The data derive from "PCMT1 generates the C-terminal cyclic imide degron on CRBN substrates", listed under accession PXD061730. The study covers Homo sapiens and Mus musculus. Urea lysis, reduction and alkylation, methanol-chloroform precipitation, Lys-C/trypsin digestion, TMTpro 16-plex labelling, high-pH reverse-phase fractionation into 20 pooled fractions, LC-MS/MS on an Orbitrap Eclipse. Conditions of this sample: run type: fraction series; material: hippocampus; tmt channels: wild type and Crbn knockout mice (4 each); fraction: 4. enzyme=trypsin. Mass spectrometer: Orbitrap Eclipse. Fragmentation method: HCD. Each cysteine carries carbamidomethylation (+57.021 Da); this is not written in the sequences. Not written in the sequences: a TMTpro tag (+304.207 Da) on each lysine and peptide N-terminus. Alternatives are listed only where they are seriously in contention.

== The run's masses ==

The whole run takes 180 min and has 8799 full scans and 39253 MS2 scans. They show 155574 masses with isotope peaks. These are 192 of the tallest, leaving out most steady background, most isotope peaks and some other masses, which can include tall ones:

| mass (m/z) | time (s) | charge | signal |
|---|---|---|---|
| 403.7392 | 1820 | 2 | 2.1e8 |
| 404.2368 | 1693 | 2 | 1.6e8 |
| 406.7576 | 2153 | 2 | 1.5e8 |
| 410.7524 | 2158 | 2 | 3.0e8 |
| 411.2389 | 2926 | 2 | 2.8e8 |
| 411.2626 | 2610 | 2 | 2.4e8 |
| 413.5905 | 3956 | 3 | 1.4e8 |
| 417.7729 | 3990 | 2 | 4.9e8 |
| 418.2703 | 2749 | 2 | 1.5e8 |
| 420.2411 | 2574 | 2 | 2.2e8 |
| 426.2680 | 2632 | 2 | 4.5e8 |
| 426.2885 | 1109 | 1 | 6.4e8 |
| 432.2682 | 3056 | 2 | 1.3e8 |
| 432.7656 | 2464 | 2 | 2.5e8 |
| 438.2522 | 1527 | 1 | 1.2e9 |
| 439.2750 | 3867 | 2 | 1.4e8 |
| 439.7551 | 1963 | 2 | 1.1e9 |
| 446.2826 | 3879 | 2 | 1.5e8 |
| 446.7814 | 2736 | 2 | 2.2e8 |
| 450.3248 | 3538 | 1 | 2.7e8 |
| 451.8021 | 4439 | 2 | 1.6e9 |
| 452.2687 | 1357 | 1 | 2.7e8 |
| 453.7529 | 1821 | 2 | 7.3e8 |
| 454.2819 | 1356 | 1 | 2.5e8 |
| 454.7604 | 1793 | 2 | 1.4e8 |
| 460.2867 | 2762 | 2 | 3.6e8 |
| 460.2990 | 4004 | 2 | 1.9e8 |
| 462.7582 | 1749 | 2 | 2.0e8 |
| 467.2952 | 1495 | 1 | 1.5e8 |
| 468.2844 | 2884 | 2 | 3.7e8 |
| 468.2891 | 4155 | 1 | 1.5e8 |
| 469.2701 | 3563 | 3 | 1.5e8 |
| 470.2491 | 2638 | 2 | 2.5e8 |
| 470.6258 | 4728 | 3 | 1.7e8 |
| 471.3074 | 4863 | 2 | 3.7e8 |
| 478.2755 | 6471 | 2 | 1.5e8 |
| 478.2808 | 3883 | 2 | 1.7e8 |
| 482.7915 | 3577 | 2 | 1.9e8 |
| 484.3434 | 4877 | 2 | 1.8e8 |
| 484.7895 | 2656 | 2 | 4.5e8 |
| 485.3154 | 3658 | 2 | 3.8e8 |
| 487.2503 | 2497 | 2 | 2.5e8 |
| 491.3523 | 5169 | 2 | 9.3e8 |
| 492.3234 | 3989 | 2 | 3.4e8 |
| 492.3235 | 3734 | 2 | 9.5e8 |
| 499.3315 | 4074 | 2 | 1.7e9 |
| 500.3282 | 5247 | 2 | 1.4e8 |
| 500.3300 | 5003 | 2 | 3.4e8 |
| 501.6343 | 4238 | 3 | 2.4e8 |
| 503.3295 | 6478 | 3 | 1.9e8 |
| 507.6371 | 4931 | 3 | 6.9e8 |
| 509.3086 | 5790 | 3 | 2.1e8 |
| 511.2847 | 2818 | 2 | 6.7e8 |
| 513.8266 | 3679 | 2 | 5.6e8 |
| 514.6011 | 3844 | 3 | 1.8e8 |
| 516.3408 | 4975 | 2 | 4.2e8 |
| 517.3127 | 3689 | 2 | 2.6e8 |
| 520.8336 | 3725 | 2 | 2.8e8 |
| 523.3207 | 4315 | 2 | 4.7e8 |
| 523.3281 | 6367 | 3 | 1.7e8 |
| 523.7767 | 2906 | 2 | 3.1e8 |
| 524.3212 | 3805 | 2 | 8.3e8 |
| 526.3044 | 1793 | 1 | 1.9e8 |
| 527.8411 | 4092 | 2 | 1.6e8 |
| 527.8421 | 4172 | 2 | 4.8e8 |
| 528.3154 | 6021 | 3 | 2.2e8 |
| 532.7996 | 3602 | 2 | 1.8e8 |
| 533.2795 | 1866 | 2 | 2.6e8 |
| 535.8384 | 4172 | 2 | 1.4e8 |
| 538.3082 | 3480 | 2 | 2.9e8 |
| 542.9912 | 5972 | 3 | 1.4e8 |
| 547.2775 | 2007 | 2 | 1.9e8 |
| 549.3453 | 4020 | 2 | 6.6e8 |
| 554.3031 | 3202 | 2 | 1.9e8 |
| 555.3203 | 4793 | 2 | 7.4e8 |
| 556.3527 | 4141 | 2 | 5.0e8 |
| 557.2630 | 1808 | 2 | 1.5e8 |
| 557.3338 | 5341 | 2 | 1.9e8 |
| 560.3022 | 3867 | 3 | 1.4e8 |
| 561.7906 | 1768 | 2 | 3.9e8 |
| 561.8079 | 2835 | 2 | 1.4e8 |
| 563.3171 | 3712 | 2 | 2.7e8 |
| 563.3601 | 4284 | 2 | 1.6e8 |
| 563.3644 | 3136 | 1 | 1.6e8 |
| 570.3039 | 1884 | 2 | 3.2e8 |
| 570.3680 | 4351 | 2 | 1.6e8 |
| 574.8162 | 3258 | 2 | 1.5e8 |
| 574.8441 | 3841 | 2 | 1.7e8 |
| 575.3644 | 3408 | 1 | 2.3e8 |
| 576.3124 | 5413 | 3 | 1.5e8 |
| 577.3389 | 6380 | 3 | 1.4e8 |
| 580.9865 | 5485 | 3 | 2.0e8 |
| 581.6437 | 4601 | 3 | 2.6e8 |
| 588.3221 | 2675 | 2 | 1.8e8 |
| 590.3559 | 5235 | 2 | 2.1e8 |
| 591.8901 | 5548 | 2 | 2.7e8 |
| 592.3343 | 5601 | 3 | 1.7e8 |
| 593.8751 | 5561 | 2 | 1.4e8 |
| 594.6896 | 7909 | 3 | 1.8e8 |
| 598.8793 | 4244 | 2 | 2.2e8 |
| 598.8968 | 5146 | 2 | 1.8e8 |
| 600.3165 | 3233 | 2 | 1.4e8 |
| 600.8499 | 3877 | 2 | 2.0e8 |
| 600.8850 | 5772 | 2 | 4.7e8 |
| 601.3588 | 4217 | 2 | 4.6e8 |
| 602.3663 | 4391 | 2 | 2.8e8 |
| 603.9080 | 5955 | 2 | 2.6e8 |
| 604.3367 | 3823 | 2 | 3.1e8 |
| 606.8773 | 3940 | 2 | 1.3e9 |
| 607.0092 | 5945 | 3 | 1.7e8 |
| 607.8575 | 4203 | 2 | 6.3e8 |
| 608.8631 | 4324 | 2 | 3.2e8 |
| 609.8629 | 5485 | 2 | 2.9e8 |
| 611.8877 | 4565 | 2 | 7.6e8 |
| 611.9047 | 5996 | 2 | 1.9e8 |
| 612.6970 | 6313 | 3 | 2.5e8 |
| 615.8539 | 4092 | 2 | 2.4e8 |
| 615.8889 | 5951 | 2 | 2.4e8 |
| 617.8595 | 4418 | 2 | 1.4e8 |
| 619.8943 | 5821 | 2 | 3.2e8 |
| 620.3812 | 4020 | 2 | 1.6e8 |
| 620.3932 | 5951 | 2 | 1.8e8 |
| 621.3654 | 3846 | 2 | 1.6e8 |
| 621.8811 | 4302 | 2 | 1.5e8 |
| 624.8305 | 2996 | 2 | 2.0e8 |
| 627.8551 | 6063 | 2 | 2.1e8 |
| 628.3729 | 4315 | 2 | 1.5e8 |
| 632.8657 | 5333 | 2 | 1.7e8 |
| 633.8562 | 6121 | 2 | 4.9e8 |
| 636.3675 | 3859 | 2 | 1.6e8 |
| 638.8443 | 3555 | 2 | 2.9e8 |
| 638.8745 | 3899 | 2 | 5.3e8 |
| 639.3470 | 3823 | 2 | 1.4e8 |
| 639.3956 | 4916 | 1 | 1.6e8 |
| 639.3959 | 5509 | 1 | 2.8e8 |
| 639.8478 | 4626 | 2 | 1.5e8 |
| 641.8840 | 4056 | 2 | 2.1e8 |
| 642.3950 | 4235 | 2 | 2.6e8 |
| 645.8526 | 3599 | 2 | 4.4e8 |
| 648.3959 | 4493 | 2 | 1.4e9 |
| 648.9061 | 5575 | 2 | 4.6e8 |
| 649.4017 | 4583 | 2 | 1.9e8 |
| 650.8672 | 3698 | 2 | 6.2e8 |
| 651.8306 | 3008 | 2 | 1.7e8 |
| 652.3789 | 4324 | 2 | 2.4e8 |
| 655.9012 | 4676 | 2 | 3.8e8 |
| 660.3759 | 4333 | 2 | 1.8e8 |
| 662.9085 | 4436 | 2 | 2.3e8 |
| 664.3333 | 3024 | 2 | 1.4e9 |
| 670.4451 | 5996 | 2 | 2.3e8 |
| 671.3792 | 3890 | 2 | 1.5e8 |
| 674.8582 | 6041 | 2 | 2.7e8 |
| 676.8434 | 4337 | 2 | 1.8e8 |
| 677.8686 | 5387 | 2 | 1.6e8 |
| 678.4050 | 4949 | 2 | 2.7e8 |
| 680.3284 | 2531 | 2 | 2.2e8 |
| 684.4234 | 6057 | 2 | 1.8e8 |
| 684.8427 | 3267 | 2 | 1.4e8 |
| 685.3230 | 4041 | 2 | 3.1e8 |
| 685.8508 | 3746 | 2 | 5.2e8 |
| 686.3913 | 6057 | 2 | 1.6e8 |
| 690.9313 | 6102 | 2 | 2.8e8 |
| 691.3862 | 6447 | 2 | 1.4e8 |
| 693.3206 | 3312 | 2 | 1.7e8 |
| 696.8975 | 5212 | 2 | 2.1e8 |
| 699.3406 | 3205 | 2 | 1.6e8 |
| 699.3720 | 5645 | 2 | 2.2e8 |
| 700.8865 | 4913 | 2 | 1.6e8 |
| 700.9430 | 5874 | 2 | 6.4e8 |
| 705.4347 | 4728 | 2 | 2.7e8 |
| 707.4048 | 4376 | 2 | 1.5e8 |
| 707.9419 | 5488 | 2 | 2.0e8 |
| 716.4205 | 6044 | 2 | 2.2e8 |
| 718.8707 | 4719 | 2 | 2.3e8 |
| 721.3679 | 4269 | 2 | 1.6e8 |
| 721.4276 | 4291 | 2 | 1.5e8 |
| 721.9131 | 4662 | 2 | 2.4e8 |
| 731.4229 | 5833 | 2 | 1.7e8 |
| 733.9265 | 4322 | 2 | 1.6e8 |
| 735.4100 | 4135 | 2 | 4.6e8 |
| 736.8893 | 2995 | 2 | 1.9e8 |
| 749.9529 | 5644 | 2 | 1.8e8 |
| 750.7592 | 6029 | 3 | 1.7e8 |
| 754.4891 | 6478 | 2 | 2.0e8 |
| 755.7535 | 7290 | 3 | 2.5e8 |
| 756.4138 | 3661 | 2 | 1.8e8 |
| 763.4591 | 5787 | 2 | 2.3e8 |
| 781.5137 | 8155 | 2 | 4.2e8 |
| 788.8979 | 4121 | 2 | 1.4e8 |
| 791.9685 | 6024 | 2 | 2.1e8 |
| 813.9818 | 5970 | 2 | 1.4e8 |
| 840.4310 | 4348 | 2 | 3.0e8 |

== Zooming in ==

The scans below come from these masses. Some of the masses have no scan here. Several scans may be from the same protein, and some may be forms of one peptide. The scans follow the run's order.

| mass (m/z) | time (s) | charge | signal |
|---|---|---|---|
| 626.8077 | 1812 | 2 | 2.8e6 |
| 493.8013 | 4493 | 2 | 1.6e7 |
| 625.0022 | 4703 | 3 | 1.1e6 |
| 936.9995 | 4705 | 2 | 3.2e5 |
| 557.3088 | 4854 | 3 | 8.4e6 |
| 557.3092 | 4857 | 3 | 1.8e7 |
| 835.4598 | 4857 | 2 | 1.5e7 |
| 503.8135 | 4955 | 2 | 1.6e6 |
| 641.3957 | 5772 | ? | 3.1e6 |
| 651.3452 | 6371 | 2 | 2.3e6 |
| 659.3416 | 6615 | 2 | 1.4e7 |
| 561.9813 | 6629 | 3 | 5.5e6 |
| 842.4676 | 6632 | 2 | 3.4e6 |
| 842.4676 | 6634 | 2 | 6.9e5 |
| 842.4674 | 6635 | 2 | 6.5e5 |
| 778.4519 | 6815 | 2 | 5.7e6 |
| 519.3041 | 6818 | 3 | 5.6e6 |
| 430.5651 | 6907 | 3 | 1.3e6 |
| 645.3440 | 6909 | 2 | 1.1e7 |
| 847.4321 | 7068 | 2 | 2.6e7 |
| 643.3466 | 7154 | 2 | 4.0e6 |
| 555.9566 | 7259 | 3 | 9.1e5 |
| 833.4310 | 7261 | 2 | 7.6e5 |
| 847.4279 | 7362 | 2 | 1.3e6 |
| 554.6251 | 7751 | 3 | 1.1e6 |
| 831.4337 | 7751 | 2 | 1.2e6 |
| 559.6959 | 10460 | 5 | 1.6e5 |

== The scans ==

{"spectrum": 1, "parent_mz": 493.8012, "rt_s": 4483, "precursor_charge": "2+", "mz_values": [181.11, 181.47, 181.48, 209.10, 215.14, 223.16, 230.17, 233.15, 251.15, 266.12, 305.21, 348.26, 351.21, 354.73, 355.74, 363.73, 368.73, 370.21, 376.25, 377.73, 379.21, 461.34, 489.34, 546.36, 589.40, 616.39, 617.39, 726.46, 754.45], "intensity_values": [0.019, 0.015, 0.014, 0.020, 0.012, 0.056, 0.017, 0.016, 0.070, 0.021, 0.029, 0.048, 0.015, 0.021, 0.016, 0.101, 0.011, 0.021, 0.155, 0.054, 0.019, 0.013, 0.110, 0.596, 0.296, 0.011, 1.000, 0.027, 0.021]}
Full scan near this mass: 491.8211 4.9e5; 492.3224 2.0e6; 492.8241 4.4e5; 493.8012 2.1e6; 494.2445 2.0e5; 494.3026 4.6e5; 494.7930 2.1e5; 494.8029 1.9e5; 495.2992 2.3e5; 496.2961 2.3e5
Fragment ions:
m/z 233.15: y2 +LT
m/z 370.21: y3 +H
m/z 376.25: b1 +A
m/z 489.34: b2 +L
m/z 546.36: b3 +G
m/z 617.39: b4 +A
m/z 754.45: b5 +H
m/z 377.73: b5^2
m/z 215.14: y2-18
m/z 368.73: b5-18^2
m/z 348.26: a1
m/z 461.34: a2
m/z 589.40: a4
m/z 726.46: a5
m/z 181.11: internal-AH-28
m/z 209.10: internal-AH
m/z 223.16: internal-HL-28
m/z 251.15: internal-HL
m/z 266.12: internal-GAH
m/z 379.21: internal-LGAH
m/z 305.21: cleaved tag
Potential peptides:
- ALGAHLT - good

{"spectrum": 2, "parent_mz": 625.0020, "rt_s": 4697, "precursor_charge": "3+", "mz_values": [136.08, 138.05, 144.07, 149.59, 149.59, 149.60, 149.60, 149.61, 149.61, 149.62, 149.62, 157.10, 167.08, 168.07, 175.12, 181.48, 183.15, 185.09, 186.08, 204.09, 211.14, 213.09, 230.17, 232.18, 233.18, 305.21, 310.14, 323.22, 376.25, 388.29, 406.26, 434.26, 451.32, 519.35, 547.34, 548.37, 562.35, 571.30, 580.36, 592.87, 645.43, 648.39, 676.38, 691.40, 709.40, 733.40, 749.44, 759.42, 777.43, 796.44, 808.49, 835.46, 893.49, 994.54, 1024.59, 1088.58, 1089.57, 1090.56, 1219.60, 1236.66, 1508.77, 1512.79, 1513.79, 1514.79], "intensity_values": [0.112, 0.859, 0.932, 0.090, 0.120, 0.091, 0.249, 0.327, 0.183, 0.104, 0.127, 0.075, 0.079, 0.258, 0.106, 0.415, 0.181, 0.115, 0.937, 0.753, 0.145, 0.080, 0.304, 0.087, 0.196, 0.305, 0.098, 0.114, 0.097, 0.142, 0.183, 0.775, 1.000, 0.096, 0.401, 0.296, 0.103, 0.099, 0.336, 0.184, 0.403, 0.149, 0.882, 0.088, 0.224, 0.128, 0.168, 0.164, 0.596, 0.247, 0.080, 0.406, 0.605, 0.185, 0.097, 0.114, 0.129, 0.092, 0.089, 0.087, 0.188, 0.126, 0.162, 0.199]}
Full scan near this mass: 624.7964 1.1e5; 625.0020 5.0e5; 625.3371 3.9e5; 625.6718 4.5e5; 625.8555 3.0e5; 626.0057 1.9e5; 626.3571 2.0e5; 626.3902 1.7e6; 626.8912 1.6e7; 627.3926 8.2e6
Fragment ions:
m/z 451.32: y1 +K
m/z 580.36: y2 +E
m/z 709.40: y3 +E
m/z 796.44: y4 +S
m/z 893.49: y5 +P
m/z 994.54: y6 +T
m/z 1236.66: y8 +LE
m/z 434.26: b1 +E
m/z 547.34: b2 +L
m/z 676.38: b3 +E
m/z 777.43: b4 +T
m/z 1090.56: b7 +PSE
m/z 1219.60: b8 +E
m/z 562.35: y2-18
m/z 691.40: y3-18
m/z 759.42: b4-18
m/z 406.26: a1
m/z 519.35: a2
m/z 648.39: a3
m/z 749.44: a4
m/z 138.05: oxonium HexNAc fragment
m/z 144.07: oxonium HexNAc fragment
m/z 168.07: oxonium HexNAc-2H2O
m/z 186.08: oxonium HexNAc-H2O
m/z 204.09: oxonium HexNAc
m/z 835.46: Y0^2
m/z 157.10: internal-PS-28
m/z 167.08: internal-PS-18
m/z 185.09: internal-PS
m/z 305.21: cleaved tag
Potential peptides:
- ELETPSEEK + O-linked sugar of composition HexNAc1 (+203.079 Da) (site open) - good

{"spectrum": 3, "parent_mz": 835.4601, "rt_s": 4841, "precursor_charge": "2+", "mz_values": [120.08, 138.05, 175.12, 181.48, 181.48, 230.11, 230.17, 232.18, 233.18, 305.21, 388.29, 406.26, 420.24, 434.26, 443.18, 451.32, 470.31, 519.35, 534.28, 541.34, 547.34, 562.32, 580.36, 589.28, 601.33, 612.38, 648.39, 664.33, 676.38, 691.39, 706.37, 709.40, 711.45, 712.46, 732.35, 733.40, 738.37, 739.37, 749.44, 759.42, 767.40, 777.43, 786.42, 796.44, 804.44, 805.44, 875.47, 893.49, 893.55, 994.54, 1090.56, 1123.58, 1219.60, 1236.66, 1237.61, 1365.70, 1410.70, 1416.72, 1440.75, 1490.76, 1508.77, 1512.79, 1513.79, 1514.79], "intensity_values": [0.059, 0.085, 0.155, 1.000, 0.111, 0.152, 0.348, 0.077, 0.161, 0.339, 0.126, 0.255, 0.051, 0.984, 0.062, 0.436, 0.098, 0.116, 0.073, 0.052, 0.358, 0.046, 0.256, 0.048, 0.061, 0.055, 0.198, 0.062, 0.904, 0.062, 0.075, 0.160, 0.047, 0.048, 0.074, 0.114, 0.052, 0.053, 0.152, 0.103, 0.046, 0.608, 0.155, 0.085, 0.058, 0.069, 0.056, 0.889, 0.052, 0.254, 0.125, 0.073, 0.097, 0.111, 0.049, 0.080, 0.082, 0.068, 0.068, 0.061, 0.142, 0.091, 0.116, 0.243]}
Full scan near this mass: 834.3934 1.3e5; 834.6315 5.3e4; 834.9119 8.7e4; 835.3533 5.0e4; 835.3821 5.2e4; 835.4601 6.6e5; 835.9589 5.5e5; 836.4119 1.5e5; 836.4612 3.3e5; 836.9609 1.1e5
Fragment ions:
m/z 451.32: y1 +K
m/z 580.36: y2 +E
m/z 709.40: y3 +E
m/z 796.44: y4 +S
m/z 893.49: y5 +P
m/z 994.54: y6 +T
m/z 1123.58: y7 +E
m/z 1236.66: y8 +L
m/z 434.26: b1 +E
m/z 547.34: b2 +L
m/z 676.38: b3 +E
m/z 777.43: b4 +T
m/z 1090.56: b7 +PSE
m/z 1219.60: b8 +E
m/z 691.39: y3-18
m/z 875.47: y5-18
m/z 759.42: b4-18
m/z 406.26: a1
m/z 519.35: a2
m/z 648.39: a3
m/z 749.44: a4
m/z 443.18: internal-PSEE
m/z 305.21: cleaved tag
Potential peptides:
- ELETPSEEK - firm

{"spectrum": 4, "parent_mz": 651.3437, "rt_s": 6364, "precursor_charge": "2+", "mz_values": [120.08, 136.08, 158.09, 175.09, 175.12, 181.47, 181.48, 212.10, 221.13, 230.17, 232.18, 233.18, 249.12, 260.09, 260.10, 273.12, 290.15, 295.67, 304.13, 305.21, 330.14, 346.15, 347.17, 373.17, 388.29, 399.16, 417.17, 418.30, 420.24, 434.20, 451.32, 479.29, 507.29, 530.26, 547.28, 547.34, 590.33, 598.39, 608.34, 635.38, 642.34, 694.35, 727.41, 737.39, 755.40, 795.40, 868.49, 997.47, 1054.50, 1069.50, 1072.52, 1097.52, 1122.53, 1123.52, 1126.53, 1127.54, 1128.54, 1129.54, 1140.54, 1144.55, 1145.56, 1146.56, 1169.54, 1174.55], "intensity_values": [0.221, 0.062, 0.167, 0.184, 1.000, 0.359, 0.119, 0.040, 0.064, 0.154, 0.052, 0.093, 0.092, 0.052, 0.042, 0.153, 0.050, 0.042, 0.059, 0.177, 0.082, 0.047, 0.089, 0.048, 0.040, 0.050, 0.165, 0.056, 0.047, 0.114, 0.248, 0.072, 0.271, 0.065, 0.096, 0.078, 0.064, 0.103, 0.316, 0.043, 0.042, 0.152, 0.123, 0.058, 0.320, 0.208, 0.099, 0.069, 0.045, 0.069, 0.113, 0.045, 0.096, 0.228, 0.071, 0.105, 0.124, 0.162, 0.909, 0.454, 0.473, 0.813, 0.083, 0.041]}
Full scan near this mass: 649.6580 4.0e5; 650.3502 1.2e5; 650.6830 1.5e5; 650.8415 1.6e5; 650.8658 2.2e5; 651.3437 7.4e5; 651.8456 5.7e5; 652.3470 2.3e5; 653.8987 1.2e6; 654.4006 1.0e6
Fragment ions:
m/z 175.12: y1 +R
m/z 290.15: y2 +D
m/z 347.17: y3 +G
m/z 434.20: y4 +S
m/z 547.28: y5 +L
m/z 694.35: y6 +F
m/z 795.40: y7 +T
m/z 507.29: b1 +W[+15.9949]
m/z 608.34: b2 +T
m/z 755.40: b3 +F
m/z 868.49: b4 +L
m/z 158.09: y1-17
m/z 273.12: y2-17
m/z 330.14: y3-17
m/z 417.17: y4-17
m/z 530.26: y5-17
m/z 590.33: b2-18
m/z 737.39: b3-18
m/z 479.29: a1
m/z 727.41: a3
m/z 642.34: p-18^2
m/z 260.09: internal-SGD
m/z 373.17: internal-LSGD
m/z 120.08: imm F
m/z 305.21: cleaved tag
Potential peptides:
- W[+15.9949]TFLSGDR - good

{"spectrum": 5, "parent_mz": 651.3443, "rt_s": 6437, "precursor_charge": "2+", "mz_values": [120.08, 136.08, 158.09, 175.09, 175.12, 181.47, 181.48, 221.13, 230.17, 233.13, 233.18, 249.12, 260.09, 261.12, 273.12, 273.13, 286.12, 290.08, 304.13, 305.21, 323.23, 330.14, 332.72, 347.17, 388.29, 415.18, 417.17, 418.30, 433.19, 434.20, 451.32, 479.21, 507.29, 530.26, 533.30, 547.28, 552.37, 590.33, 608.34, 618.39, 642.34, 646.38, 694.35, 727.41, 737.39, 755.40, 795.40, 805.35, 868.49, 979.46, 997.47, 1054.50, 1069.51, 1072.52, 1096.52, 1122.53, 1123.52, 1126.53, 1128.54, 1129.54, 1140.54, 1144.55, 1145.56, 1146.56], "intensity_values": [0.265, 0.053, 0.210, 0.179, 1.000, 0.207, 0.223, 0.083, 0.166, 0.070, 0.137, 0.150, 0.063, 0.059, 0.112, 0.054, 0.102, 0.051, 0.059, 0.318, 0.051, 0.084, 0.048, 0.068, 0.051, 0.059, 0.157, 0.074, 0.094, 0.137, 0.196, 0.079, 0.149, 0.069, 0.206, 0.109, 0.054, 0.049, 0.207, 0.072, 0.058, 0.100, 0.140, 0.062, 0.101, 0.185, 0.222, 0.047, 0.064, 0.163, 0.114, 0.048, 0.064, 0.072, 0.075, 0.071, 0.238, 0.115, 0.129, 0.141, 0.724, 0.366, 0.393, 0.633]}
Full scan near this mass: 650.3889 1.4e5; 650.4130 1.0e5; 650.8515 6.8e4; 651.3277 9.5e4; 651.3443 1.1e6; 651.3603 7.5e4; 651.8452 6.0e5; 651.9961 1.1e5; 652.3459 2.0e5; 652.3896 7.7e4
The same precursor as scan 4. Shared peaks include scan 4's b3, b4, y1, y3, y4, y5, y6 and y7.
Fragment ions:
m/z 175.12: y1 +R
m/z 347.17: y3 +GD
m/z 434.20: y4 +S
m/z 547.28: y5 +L
m/z 694.35: y6 +F
m/z 795.40: y7 +T
m/z 507.29: b1 +W[+15.9949]
m/z 608.34: b2 +T
m/z 755.40: b3 +F
m/z 868.49: b4 +L
m/z 158.09: y1-17
m/z 273.12: y2-17
m/z 330.14: y3-17
m/z 417.17: y4-17
m/z 530.26: y5-17
m/z 590.33: b2-18
m/z 737.39: b3-18
m/z 727.41: a3
m/z 642.34: p-18^2
m/z 260.09: internal-SGD
m/z 120.08: imm F
m/z 305.21: cleaved tag
Potential peptides:
- W[+15.9949]TFLSGDR - good

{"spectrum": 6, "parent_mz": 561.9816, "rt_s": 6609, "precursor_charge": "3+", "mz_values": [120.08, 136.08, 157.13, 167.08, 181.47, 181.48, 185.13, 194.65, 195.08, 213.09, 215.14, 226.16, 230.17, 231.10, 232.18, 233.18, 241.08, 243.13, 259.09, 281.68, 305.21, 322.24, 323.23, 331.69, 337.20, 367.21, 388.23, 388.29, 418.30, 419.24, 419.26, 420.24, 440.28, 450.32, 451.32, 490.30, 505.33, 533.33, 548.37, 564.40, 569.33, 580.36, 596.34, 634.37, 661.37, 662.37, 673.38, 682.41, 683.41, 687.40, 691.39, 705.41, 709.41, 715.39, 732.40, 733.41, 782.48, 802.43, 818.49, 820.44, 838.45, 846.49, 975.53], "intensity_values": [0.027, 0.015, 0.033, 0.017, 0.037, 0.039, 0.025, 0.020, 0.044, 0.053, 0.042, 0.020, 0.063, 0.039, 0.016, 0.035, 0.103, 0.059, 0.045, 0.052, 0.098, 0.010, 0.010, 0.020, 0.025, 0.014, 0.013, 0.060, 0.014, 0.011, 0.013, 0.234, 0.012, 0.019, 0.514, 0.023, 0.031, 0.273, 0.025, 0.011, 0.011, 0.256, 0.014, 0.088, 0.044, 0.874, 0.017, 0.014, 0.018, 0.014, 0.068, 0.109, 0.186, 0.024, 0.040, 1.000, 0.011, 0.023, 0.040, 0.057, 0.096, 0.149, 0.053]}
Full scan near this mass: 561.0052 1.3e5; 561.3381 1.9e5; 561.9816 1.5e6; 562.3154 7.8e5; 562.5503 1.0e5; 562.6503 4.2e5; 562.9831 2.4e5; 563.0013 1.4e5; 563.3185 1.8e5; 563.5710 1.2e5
Fragment ions:
m/z 451.32: y1 +K
m/z 226.16: y1^2
m/z 580.36: y2 +E
m/z 709.41: y3 +E
m/z 838.45: y4 +E
m/z 420.24: b1 +D
m/z 533.33: b2 +L
m/z 662.37: b3 +E
m/z 733.41: b4 +A
m/z 846.49: b5 +L
m/z 975.53: b6 +E
m/z 281.68: y2-18^2
m/z 691.39: y3-18
m/z 820.44: y4-18
m/z 715.39: b4-18
m/z 505.33: a2
m/z 634.37: a3
m/z 705.41: a4
m/z 818.49: a5
m/z 157.13: internal-AL-28
m/z 185.13: internal-AL
m/z 215.14: internal-LE-28
m/z 231.10: internal-EE-28
m/z 241.08: internal-EE-18
m/z 243.13: internal-LE
m/z 259.09: internal-EE
m/z 305.21: cleaved tag
Potential peptides:
- DLEALEEEK - firm

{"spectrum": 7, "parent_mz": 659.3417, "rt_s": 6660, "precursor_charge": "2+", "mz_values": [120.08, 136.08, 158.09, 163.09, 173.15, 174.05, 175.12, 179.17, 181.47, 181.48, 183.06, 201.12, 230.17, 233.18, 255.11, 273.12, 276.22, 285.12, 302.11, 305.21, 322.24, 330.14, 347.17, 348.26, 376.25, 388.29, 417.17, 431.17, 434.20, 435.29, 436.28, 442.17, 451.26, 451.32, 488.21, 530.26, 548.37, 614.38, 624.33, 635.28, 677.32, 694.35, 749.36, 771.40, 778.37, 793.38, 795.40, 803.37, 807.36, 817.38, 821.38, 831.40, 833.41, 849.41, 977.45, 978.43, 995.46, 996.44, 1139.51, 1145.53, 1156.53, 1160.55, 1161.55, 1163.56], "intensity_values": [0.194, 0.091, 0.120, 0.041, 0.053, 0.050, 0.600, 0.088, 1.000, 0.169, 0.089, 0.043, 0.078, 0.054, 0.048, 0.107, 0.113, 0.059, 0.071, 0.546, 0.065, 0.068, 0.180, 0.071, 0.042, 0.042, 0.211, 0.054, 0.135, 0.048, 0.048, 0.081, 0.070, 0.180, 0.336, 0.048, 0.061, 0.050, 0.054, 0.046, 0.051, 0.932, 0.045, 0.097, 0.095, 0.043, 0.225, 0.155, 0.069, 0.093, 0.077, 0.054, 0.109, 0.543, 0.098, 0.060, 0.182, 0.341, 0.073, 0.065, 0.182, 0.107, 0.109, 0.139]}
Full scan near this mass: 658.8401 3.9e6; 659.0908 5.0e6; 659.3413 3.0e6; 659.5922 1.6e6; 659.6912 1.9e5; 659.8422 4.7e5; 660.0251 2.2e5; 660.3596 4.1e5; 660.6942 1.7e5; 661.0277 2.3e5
Compared with scan 5, this peptide measures about 15.99 Da heavier. The peaks in common include that scan's y1, y3, y4, y6 and y7. Moved by the same mass: scan 5's b2 to 624.33, b3 to 771.40.
Fragment ions:
m/z 175.12: y1 +R
m/z 347.17: y3 +GD
m/z 434.20: y4 +S
m/z 694.35: y6 +FL
m/z 795.40: y7 +T
m/z 624.33: b2 +W[+31.9898]T
m/z 771.40: b3 +F
m/z 158.09: y1-17
m/z 273.12: y2-17
m/z 330.14: y3-17
m/z 417.17: y4-17
m/z 530.26: y5-17
m/z 677.32: y6-17
m/z 778.37: y7-17
m/z 120.08: imm F
m/z 305.21: cleaved tag
Potential peptides:
- W[+31.9898]TFLSGDR - good

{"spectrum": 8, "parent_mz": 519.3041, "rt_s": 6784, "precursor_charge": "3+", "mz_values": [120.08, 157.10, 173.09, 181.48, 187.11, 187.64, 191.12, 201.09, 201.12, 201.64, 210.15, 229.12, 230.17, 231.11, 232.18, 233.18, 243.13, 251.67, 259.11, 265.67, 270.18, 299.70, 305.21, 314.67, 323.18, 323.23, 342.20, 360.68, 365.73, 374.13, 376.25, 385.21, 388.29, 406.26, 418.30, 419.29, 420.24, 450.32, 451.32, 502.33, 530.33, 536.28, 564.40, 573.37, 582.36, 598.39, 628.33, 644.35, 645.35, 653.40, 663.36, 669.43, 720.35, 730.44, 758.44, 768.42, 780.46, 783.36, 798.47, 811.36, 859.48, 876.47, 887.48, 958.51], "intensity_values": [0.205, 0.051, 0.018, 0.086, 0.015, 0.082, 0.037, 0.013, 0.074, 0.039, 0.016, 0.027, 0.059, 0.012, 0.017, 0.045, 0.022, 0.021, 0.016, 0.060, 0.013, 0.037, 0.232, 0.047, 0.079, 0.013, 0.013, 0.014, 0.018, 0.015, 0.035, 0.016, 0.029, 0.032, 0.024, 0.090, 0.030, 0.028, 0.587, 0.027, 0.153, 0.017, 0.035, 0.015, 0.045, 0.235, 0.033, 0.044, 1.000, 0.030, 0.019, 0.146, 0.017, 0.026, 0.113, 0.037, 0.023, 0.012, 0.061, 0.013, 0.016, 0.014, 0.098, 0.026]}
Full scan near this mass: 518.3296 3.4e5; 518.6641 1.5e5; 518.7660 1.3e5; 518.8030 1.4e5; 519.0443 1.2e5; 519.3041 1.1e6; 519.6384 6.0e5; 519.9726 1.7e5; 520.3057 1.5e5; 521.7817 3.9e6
Fragment ions:
m/z 451.32: y1 +K
m/z 598.39: y2 +F
m/z 299.70: y2^2
m/z 669.43: y3 +A
m/z 798.47: y4 +E
m/z 530.33: b2 +PQ
m/z 645.35: b3 +D
m/z 758.44: b4 +I
m/z 887.48: b5 +E
m/z 958.51: b6 +A
m/z 780.46: y4-18
m/z 628.33: b3-17
m/z 502.33: a2
m/z 730.44: a4
m/z 859.48: a5
m/z 173.09: internal-EA-28
m/z 201.09: internal-EA
m/z 201.12: internal-DI-28
m/z 229.12: internal-DI
m/z 243.13: internal-IE
m/z 120.08: imm F
m/z 305.21: cleaved tag
Potential peptides:
- PQDIEAFK - firm

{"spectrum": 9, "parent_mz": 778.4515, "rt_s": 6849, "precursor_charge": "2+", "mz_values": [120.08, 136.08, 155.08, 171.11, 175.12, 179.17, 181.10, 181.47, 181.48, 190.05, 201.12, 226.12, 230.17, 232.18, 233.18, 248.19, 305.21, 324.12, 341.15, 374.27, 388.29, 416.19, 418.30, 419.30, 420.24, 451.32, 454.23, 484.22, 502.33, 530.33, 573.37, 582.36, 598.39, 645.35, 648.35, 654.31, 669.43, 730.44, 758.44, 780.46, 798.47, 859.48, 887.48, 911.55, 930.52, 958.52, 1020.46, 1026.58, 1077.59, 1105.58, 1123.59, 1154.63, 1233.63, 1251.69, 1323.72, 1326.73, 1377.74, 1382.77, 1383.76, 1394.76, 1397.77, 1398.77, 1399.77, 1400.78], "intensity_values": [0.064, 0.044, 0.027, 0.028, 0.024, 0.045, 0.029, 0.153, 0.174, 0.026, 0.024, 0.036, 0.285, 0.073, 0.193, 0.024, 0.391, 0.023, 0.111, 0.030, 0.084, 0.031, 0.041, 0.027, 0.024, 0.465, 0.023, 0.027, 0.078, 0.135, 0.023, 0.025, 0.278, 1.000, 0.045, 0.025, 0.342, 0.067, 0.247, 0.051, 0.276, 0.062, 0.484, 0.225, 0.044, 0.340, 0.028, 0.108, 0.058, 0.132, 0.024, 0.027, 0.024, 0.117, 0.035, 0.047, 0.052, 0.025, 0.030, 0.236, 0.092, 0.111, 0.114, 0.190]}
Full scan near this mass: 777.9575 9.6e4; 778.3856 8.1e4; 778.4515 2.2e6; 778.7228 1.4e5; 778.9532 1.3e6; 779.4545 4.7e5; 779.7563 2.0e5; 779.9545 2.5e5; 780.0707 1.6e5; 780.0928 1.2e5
Same neutral mass as scan 8, at another charge. Shared peaks include scan 8's b3, b4, b5, b6, y1, y2, y3 and y4.
Fragment ions:
m/z 451.32: y1 +K
m/z 598.39: y2 +F
m/z 669.43: y3 +A
m/z 798.47: y4 +E
m/z 911.55: y5 +I
m/z 1026.58: y6 +D
m/z 1154.63: y7 +Q
m/z 530.33: b2 +PQ
m/z 645.35: b3 +D
m/z 758.44: b4 +I
m/z 887.48: b5 +E
m/z 958.52: b6 +A
m/z 1105.58: b7 +F
m/z 780.46: y4-18
m/z 374.27: a1
m/z 502.33: a2
m/z 730.44: a4
m/z 859.48: a5
m/z 930.52: a6
m/z 1077.59: a7
m/z 120.08: imm F
m/z 305.21: cleaved tag
Potential peptides:
- PQDIEAFK - firm

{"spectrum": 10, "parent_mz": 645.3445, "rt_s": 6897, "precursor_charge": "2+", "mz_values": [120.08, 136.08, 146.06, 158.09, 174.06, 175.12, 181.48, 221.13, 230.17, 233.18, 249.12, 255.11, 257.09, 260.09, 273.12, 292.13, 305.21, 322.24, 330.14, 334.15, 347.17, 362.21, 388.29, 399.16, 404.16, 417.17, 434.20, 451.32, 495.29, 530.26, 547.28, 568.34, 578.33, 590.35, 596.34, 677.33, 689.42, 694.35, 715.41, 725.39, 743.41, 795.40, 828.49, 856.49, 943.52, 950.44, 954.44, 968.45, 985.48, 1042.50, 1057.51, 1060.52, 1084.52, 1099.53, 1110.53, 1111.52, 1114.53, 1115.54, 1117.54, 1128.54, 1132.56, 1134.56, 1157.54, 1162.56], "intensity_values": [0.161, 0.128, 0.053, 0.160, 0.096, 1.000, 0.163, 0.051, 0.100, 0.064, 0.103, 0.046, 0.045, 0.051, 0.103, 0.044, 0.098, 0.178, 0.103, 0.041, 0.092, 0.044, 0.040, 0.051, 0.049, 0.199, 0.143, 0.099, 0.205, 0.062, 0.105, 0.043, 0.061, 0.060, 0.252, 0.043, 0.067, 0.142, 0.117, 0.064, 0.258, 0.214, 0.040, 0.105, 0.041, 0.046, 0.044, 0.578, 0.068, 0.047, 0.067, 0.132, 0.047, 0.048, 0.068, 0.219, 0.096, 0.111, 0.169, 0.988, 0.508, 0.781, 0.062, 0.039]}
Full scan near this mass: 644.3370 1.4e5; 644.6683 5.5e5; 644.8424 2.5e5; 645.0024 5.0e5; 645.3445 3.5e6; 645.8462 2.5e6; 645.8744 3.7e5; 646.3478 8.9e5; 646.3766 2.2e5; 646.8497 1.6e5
Relative to scan 4, this peptide measures about 12.00 Da lighter. Shared peaks include scan 4's y1, y3, y4, y5, y6 and y7. Shifted by that mass: that scan's b1 to 495.29, b2 to 596.34, b3 to 743.41, b4 to 856.49.
Fragment ions:
m/z 175.12: y1 +R
m/z 347.17: y3 +GD
m/z 434.20: y4 +S
m/z 547.28: y5 +L
m/z 694.35: y6 +F
m/z 795.40: y7 +T
m/z 495.29: b1 +W[+3.9949]
m/z 596.34: b2 +T
m/z 743.41: b3 +F
m/z 856.49: b4 +L
m/z 943.52: b5 +S
m/z 158.09: y1-17
m/z 273.12: y2-17
m/z 330.14: y3-17
m/z 417.17: y4-17
m/z 530.26: y5-17
m/z 677.33: y6-17
m/z 578.33: b2-18
m/z 725.39: b3-18
m/z 568.34: a2
m/z 715.41: a3
m/z 828.49: a4
m/z 260.09: internal-SGD
m/z 362.21: internal-TFL
m/z 120.08: imm F
m/z 305.21: cleaved tag
Potential peptides:
- W[+3.9949]TFLSGDR - good

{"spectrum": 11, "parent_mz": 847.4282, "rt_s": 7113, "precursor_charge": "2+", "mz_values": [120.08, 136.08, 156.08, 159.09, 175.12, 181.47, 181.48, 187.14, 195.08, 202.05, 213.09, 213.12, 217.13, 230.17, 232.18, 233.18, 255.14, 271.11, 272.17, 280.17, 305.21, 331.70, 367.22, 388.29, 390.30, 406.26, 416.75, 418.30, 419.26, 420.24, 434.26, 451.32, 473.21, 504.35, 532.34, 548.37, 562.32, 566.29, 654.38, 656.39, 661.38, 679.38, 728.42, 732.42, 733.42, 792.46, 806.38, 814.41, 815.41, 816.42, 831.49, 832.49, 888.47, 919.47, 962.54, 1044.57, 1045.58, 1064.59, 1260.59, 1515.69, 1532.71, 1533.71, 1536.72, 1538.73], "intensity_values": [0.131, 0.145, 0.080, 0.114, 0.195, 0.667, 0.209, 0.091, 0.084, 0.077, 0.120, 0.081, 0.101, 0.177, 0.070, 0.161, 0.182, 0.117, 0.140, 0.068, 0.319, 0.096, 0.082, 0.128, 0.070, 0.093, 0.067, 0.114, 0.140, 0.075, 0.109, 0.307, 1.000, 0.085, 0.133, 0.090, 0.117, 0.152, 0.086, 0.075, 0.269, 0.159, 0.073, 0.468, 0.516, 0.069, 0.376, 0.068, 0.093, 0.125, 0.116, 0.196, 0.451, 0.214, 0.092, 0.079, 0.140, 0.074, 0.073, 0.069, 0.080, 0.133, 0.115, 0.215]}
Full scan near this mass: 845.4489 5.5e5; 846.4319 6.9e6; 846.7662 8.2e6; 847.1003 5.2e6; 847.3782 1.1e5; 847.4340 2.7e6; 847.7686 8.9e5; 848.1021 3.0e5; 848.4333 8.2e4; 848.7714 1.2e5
Fragment ions:
m/z 175.12: y1 +R
m/z 272.17: y2 +P
m/z 888.47: y6
m/z 1260.59: y9 +QED
m/z 434.26: b1 +E
m/z 562.32: b2 +Q
m/z 806.38: b4 +ED
m/z 919.47: b5 +L
m/z 255.14: y2-17
m/z 473.21: y3-17
m/z 406.26: a1
m/z 159.09: imm W
m/z 305.21: cleaved tag
Potential peptides:
- EQEDLWVW[+31.9898]PR - fair
- EQEDLW[+31.9898]VWPR - speculative
The fragments leave the site open.

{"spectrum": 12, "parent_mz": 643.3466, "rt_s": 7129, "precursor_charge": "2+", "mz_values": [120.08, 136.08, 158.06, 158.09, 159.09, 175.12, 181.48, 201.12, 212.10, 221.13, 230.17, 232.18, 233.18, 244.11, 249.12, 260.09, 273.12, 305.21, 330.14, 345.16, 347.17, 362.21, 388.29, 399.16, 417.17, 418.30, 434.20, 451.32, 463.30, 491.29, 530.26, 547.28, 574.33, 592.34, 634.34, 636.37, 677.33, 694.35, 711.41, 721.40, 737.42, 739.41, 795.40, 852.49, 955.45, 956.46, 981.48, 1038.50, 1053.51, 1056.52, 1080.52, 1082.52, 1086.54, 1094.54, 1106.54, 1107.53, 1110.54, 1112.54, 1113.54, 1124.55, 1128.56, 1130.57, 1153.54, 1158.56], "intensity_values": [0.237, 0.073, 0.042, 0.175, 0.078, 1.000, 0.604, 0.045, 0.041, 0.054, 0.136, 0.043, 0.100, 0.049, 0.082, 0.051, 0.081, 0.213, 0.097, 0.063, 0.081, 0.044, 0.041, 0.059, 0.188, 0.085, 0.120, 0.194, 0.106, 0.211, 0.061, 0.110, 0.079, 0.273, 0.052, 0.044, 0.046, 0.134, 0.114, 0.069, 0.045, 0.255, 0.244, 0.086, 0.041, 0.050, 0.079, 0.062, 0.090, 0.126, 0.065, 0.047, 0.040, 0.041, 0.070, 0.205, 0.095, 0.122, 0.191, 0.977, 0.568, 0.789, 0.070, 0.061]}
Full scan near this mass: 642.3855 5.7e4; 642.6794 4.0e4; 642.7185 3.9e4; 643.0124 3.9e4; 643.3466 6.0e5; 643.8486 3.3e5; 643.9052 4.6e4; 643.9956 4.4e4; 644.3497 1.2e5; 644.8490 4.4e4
Relative to scan 10, the neutral mass is about 4.00 Da lighter. Recurring here: that scan's y1, y3, y4, y5, y6 and y7. Shifted by that mass: scan 10's b1 to 491.29, b2 to 592.34, b3 to 739.41, b4 to 852.49.
Fragment ions:
m/z 175.12: y1 +R
m/z 347.17: y3 +GD
m/z 434.20: y4 +S
m/z 547.28: y5 +L
m/z 694.35: y6 +F
m/z 795.40: y7 +T
m/z 491.29: b1 +W
m/z 592.34: b2 +T
m/z 739.41: b3 +F
m/z 852.49: b4 +L
m/z 158.09: y1-17
m/z 273.12: y2-17
m/z 330.14: y3-17
m/z 417.17: y4-17
m/z 530.26: y5-17
m/z 677.33: y6-17
m/z 574.33: b2-18
m/z 721.40: b3-18
m/z 463.30: a1
m/z 711.41: a3
m/z 634.34: p-18^2
m/z 260.09: internal-SGD
m/z 362.21: internal-TFL
m/z 120.08: imm F
m/z 159.09: imm W
m/z 305.21: cleaved tag
Potential peptides:
- WTFLSGDR - firm

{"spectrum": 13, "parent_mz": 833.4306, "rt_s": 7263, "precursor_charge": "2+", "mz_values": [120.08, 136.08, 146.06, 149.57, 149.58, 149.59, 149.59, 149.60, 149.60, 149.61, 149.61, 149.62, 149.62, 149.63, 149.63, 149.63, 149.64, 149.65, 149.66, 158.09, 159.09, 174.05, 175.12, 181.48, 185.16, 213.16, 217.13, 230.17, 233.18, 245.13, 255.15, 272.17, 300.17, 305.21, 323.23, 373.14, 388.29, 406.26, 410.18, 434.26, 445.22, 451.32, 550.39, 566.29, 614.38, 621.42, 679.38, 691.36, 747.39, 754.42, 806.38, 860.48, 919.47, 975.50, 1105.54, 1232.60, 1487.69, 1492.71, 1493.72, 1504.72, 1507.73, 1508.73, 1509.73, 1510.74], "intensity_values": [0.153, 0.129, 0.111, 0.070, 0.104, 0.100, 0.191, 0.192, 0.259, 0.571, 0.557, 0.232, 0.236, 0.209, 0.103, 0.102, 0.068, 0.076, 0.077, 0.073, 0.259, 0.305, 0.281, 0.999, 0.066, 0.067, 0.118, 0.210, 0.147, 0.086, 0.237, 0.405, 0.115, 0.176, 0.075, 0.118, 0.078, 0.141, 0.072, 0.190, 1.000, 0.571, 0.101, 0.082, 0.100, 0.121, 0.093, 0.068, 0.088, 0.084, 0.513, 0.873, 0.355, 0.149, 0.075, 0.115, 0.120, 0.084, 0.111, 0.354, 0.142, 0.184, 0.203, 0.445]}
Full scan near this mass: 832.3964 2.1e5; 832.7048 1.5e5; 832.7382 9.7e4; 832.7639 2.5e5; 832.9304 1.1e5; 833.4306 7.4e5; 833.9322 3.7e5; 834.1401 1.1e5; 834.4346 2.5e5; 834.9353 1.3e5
Fragment ions:
m/z 175.12: y1 +R
m/z 272.17: y2 +P
m/z 747.39: y5 +WVW[+3.9949]
m/z 860.48: y6 +L
m/z 975.50: y7 +D
m/z 1232.60: y9 +QE
m/z 434.26: b1 +E
m/z 691.36: b3 +QE
m/z 806.38: b4 +D
m/z 919.47: b5 +L
m/z 1105.54: b6 +W
m/z 158.09: y1-17
m/z 255.15: y2-17
m/z 445.22: y3-17
m/z 406.26: a1
m/z 373.14: internal-QED
m/z 159.09: imm W
m/z 305.21: cleaved tag
Potential peptides:
- EQEDLWVW[+3.9949]PR - good

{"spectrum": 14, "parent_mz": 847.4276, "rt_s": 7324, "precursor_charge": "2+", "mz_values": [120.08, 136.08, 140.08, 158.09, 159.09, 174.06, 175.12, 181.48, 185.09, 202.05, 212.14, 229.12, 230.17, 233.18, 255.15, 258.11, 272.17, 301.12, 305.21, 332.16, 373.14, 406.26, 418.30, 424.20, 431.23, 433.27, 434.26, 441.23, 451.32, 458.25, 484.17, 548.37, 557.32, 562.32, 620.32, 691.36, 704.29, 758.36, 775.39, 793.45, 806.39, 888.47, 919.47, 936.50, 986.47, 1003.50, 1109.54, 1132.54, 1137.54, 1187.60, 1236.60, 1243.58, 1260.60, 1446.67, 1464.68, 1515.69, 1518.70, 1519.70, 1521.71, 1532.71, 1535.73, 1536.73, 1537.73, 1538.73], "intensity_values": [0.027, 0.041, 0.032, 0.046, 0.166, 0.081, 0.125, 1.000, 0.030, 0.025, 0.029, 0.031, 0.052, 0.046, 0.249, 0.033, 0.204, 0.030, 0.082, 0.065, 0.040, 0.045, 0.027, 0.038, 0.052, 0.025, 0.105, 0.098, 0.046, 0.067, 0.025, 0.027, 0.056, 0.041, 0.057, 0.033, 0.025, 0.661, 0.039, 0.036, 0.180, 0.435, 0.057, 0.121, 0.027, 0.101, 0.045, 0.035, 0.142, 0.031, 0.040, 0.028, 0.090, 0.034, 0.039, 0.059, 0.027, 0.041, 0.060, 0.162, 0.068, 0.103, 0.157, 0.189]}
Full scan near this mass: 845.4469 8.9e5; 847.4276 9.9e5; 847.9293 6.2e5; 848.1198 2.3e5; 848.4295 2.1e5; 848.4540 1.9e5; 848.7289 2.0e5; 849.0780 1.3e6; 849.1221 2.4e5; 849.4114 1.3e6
Relative to scan 13, this peptide measures about 27.99 Da heavier. Recurring here: scan 13's b1, b3, b4, b5, y1 and y2. Shifted by that mass: that scan's y5 to 775.39, y6 to 888.47, y7 to 1003.50, y9 to 1260.60.
Fragment ions:
m/z 175.12: y1 +R
m/z 272.17: y2 +P
m/z 458.25: y3 +W
m/z 557.32: y4 +V
m/z 775.39: y5 +W[+31.9898]
m/z 888.47: y6 +L
m/z 1003.50: y7 +D
m/z 1132.54: y8 +E
m/z 1260.60: y9 +Q
m/z 434.26: b1 +E
m/z 562.32: b2 +Q
m/z 691.36: b3 +E
m/z 806.39: b4 +D
m/z 919.47: b5 +L
m/z 1137.54: b6 +W[+31.9898]
m/z 1236.60: b7 +V
m/z 158.09: y1-17
m/z 255.15: y2-17
m/z 441.23: y3-17
m/z 758.36: y5-17
m/z 986.47: y7-17
m/z 1243.58: y9-17
m/z 406.26: a1
m/z 1109.54: a6
m/z 229.12: internal-DL
m/z 258.11: internal-QE
m/z 332.16: internal-LW[+31.9898]
m/z 373.14: internal-QED
m/z 431.23: internal-LW[+31.9898]V
m/z 159.09: imm W
m/z 305.21: cleaved tag
Potential peptides:
- EQEDLW[+31.9898]VWPR - good

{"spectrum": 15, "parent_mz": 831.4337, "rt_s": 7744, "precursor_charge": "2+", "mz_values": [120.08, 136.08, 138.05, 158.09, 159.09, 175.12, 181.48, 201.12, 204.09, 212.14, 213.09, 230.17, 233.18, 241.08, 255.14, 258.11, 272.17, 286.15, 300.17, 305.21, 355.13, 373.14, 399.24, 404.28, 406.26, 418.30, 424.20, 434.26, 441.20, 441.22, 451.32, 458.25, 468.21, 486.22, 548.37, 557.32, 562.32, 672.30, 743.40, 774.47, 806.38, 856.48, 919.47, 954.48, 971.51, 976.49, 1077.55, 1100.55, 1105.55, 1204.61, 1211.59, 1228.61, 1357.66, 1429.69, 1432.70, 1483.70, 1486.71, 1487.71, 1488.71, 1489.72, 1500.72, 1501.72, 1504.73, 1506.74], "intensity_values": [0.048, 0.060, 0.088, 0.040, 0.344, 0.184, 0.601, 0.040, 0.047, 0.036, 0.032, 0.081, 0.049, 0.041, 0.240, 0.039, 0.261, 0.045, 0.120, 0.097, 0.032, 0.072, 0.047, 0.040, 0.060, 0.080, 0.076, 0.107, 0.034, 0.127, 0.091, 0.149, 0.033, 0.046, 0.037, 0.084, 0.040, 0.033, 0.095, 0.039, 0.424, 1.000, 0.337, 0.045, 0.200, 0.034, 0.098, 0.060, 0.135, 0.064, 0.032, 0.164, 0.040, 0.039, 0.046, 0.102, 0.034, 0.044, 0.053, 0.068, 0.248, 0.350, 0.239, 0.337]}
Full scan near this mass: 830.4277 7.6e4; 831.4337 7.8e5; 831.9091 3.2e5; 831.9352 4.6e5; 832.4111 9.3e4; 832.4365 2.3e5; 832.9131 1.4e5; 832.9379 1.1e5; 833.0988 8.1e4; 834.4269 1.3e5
Relative to scan 13, the neutral mass is about 3.99 Da lighter. The peaks in common include that scan's b1, b4, b5, b6, y1 and y2. Moved by the same mass: that scan's y5 to 743.40, y6 to 856.48, y7 to 971.51, y9 to 1228.61.
Fragment ions:
m/z 175.12: y1 +R
m/z 272.17: y2 +P
m/z 458.25: y3 +W
m/z 557.32: y4 +V
m/z 743.40: y5 +W
m/z 856.48: y6 +L
m/z 971.51: y7 +D
m/z 1100.55: y8 +E
m/z 1228.61: y9 +Q
m/z 434.26: b1 +E
m/z 562.32: b2 +Q
m/z 806.38: b4 +ED
m/z 919.47: b5 +L
m/z 1105.55: b6 +W
m/z 1204.61: b7 +V
m/z 158.09: y1-17
m/z 255.14: y2-17
m/z 441.22: y3-17
m/z 954.48: y7-17
m/z 1211.59: y9-17
m/z 406.26: a1
m/z 1077.55: a6
m/z 258.11: internal-QE
m/z 286.15: internal-WV
m/z 300.17: internal-LW
m/z 355.13: internal-QED-18
m/z 373.14: internal-QED
m/z 399.24: internal-LWV
m/z 486.22: internal-QEDL
m/z 159.09: imm W
m/z 305.21: cleaved tag
Potential peptides:
- EQEDLWVWPR - firm

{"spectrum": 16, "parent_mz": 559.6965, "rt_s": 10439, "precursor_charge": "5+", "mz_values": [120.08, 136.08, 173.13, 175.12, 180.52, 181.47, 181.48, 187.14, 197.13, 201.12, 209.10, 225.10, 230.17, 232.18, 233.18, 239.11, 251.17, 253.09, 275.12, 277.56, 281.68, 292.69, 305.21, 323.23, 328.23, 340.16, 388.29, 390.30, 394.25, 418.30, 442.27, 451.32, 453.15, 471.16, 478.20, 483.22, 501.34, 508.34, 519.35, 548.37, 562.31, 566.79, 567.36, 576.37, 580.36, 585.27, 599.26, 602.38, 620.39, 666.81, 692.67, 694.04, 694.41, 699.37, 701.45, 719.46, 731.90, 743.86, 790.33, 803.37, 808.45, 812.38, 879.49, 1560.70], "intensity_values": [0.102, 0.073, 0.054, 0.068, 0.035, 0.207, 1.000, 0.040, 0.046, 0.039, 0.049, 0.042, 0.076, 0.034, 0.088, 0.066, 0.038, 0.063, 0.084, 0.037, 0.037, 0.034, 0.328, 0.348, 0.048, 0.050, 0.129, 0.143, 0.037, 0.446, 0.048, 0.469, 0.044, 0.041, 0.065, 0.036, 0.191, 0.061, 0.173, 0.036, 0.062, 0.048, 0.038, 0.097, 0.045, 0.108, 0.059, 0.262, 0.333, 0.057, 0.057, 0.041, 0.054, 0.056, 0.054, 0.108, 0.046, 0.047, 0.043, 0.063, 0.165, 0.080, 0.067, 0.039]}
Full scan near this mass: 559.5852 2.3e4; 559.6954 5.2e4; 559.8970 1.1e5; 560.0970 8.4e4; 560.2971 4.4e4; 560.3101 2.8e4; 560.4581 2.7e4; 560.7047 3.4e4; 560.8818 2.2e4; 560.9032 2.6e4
Fragment ions:
m/z 451.32: y1 +K
m/z 580.36: y2 +E
m/z 694.41: y3 +N
m/z 808.45: y5 +GG
m/z 879.49: y6 +A
m/z 743.86: y10^2
m/z 812.38: y11^2 +H
m/z 692.67: y15^3
m/z 418.30: b1 +L
m/z 519.35: b2 +T
m/z 620.39: b3 +T
m/z 719.46: b4 +V
m/z 281.68: y2-18^2
m/z 666.81: y9-17^2
m/z 803.37: y11-18^2
m/z 501.34: b2-18
m/z 602.38: b3-18
m/z 701.45: b4-18
m/z 390.30: a1
m/z 699.37: p^4
m/z 173.13: internal-TV-28
m/z 201.12: internal-TV
m/z 209.10: internal-HA
m/z 225.10: internal-DH-28
m/z 239.11: internal-TH
m/z 253.09: internal-DH
m/z 275.12: internal-HH
m/z 340.16: internal-TTH
m/z 471.16: internal-HW[+31.9898]D
m/z 305.21: cleaved tag
Potential peptides:
- LTTVLTTHHHW[+31.9898]DHAGGNEK - good

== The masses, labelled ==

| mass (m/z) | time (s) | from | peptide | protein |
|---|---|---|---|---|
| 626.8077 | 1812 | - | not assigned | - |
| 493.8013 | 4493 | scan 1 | ALGAHLT | Bcan |
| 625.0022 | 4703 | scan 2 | ELETPSEEK with O-linked sugar of composition HexNAc1 (+203.079 Da) (unlocalised) | Bcan |
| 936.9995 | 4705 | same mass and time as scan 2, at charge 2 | ELETPSEEK, carrying O-linked sugar of composition HexNAc1 (+203.079 Da) at an undetermined site | Bcan |
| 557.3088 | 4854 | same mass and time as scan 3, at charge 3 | ELETPSEEK | Bcan |
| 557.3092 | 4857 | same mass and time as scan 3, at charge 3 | ELETPSEEK | Bcan |
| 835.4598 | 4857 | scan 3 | ELETPSEEK | Bcan |
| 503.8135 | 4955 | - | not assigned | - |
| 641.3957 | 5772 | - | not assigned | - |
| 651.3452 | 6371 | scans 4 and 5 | W[+15.9949]TFLSGDR | Bcan |
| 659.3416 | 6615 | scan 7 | W[+31.9898]TFLSGDR | Bcan |
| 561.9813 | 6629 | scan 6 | DLEALEEEK | Bcan |
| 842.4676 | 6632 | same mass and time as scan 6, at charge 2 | DLEALEEEK | Bcan |
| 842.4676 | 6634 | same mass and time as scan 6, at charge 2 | DLEALEEEK | Bcan |
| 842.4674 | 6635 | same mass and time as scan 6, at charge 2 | DLEALEEEK | Bcan |
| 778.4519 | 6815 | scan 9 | PQDIEAFK | Dlat |
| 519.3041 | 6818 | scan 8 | PQDIEAFK | Dlat |
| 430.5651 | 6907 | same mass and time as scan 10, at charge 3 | W[+3.9949]TFLSGDR | Bcan |
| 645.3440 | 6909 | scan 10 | W[+3.9949]TFLSGDR | Bcan |
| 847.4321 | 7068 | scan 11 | EQEDLWVW[+31.9898]PR (site uncertain) | Bcan |
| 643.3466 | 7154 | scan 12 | WTFLSGDR | Bcan |
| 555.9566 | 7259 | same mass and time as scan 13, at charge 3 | EQEDLWVW[+3.9949]PR | Bcan |
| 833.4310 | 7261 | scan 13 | EQEDLWVW[+3.9949]PR | Bcan |
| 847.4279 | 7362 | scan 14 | EQEDLW[+31.9898]VWPR | Bcan |
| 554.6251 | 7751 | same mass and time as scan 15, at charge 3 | EQEDLWVWPR | Bcan |
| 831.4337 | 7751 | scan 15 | EQEDLWVWPR | Bcan |
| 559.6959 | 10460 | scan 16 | LTTVLTTHHHW[+31.9898]DHAGGNEK | Hagh |

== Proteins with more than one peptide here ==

- Scans 1, 2, 3, 4, 5, 6, 7, 10, 11, 12, 13, 14 and 15: 5 peptides of Brevican core protein (Bcan, Q61361). These scans cover residues 78-85, 456-474, 582-590 and 694-700 of its 883 residues.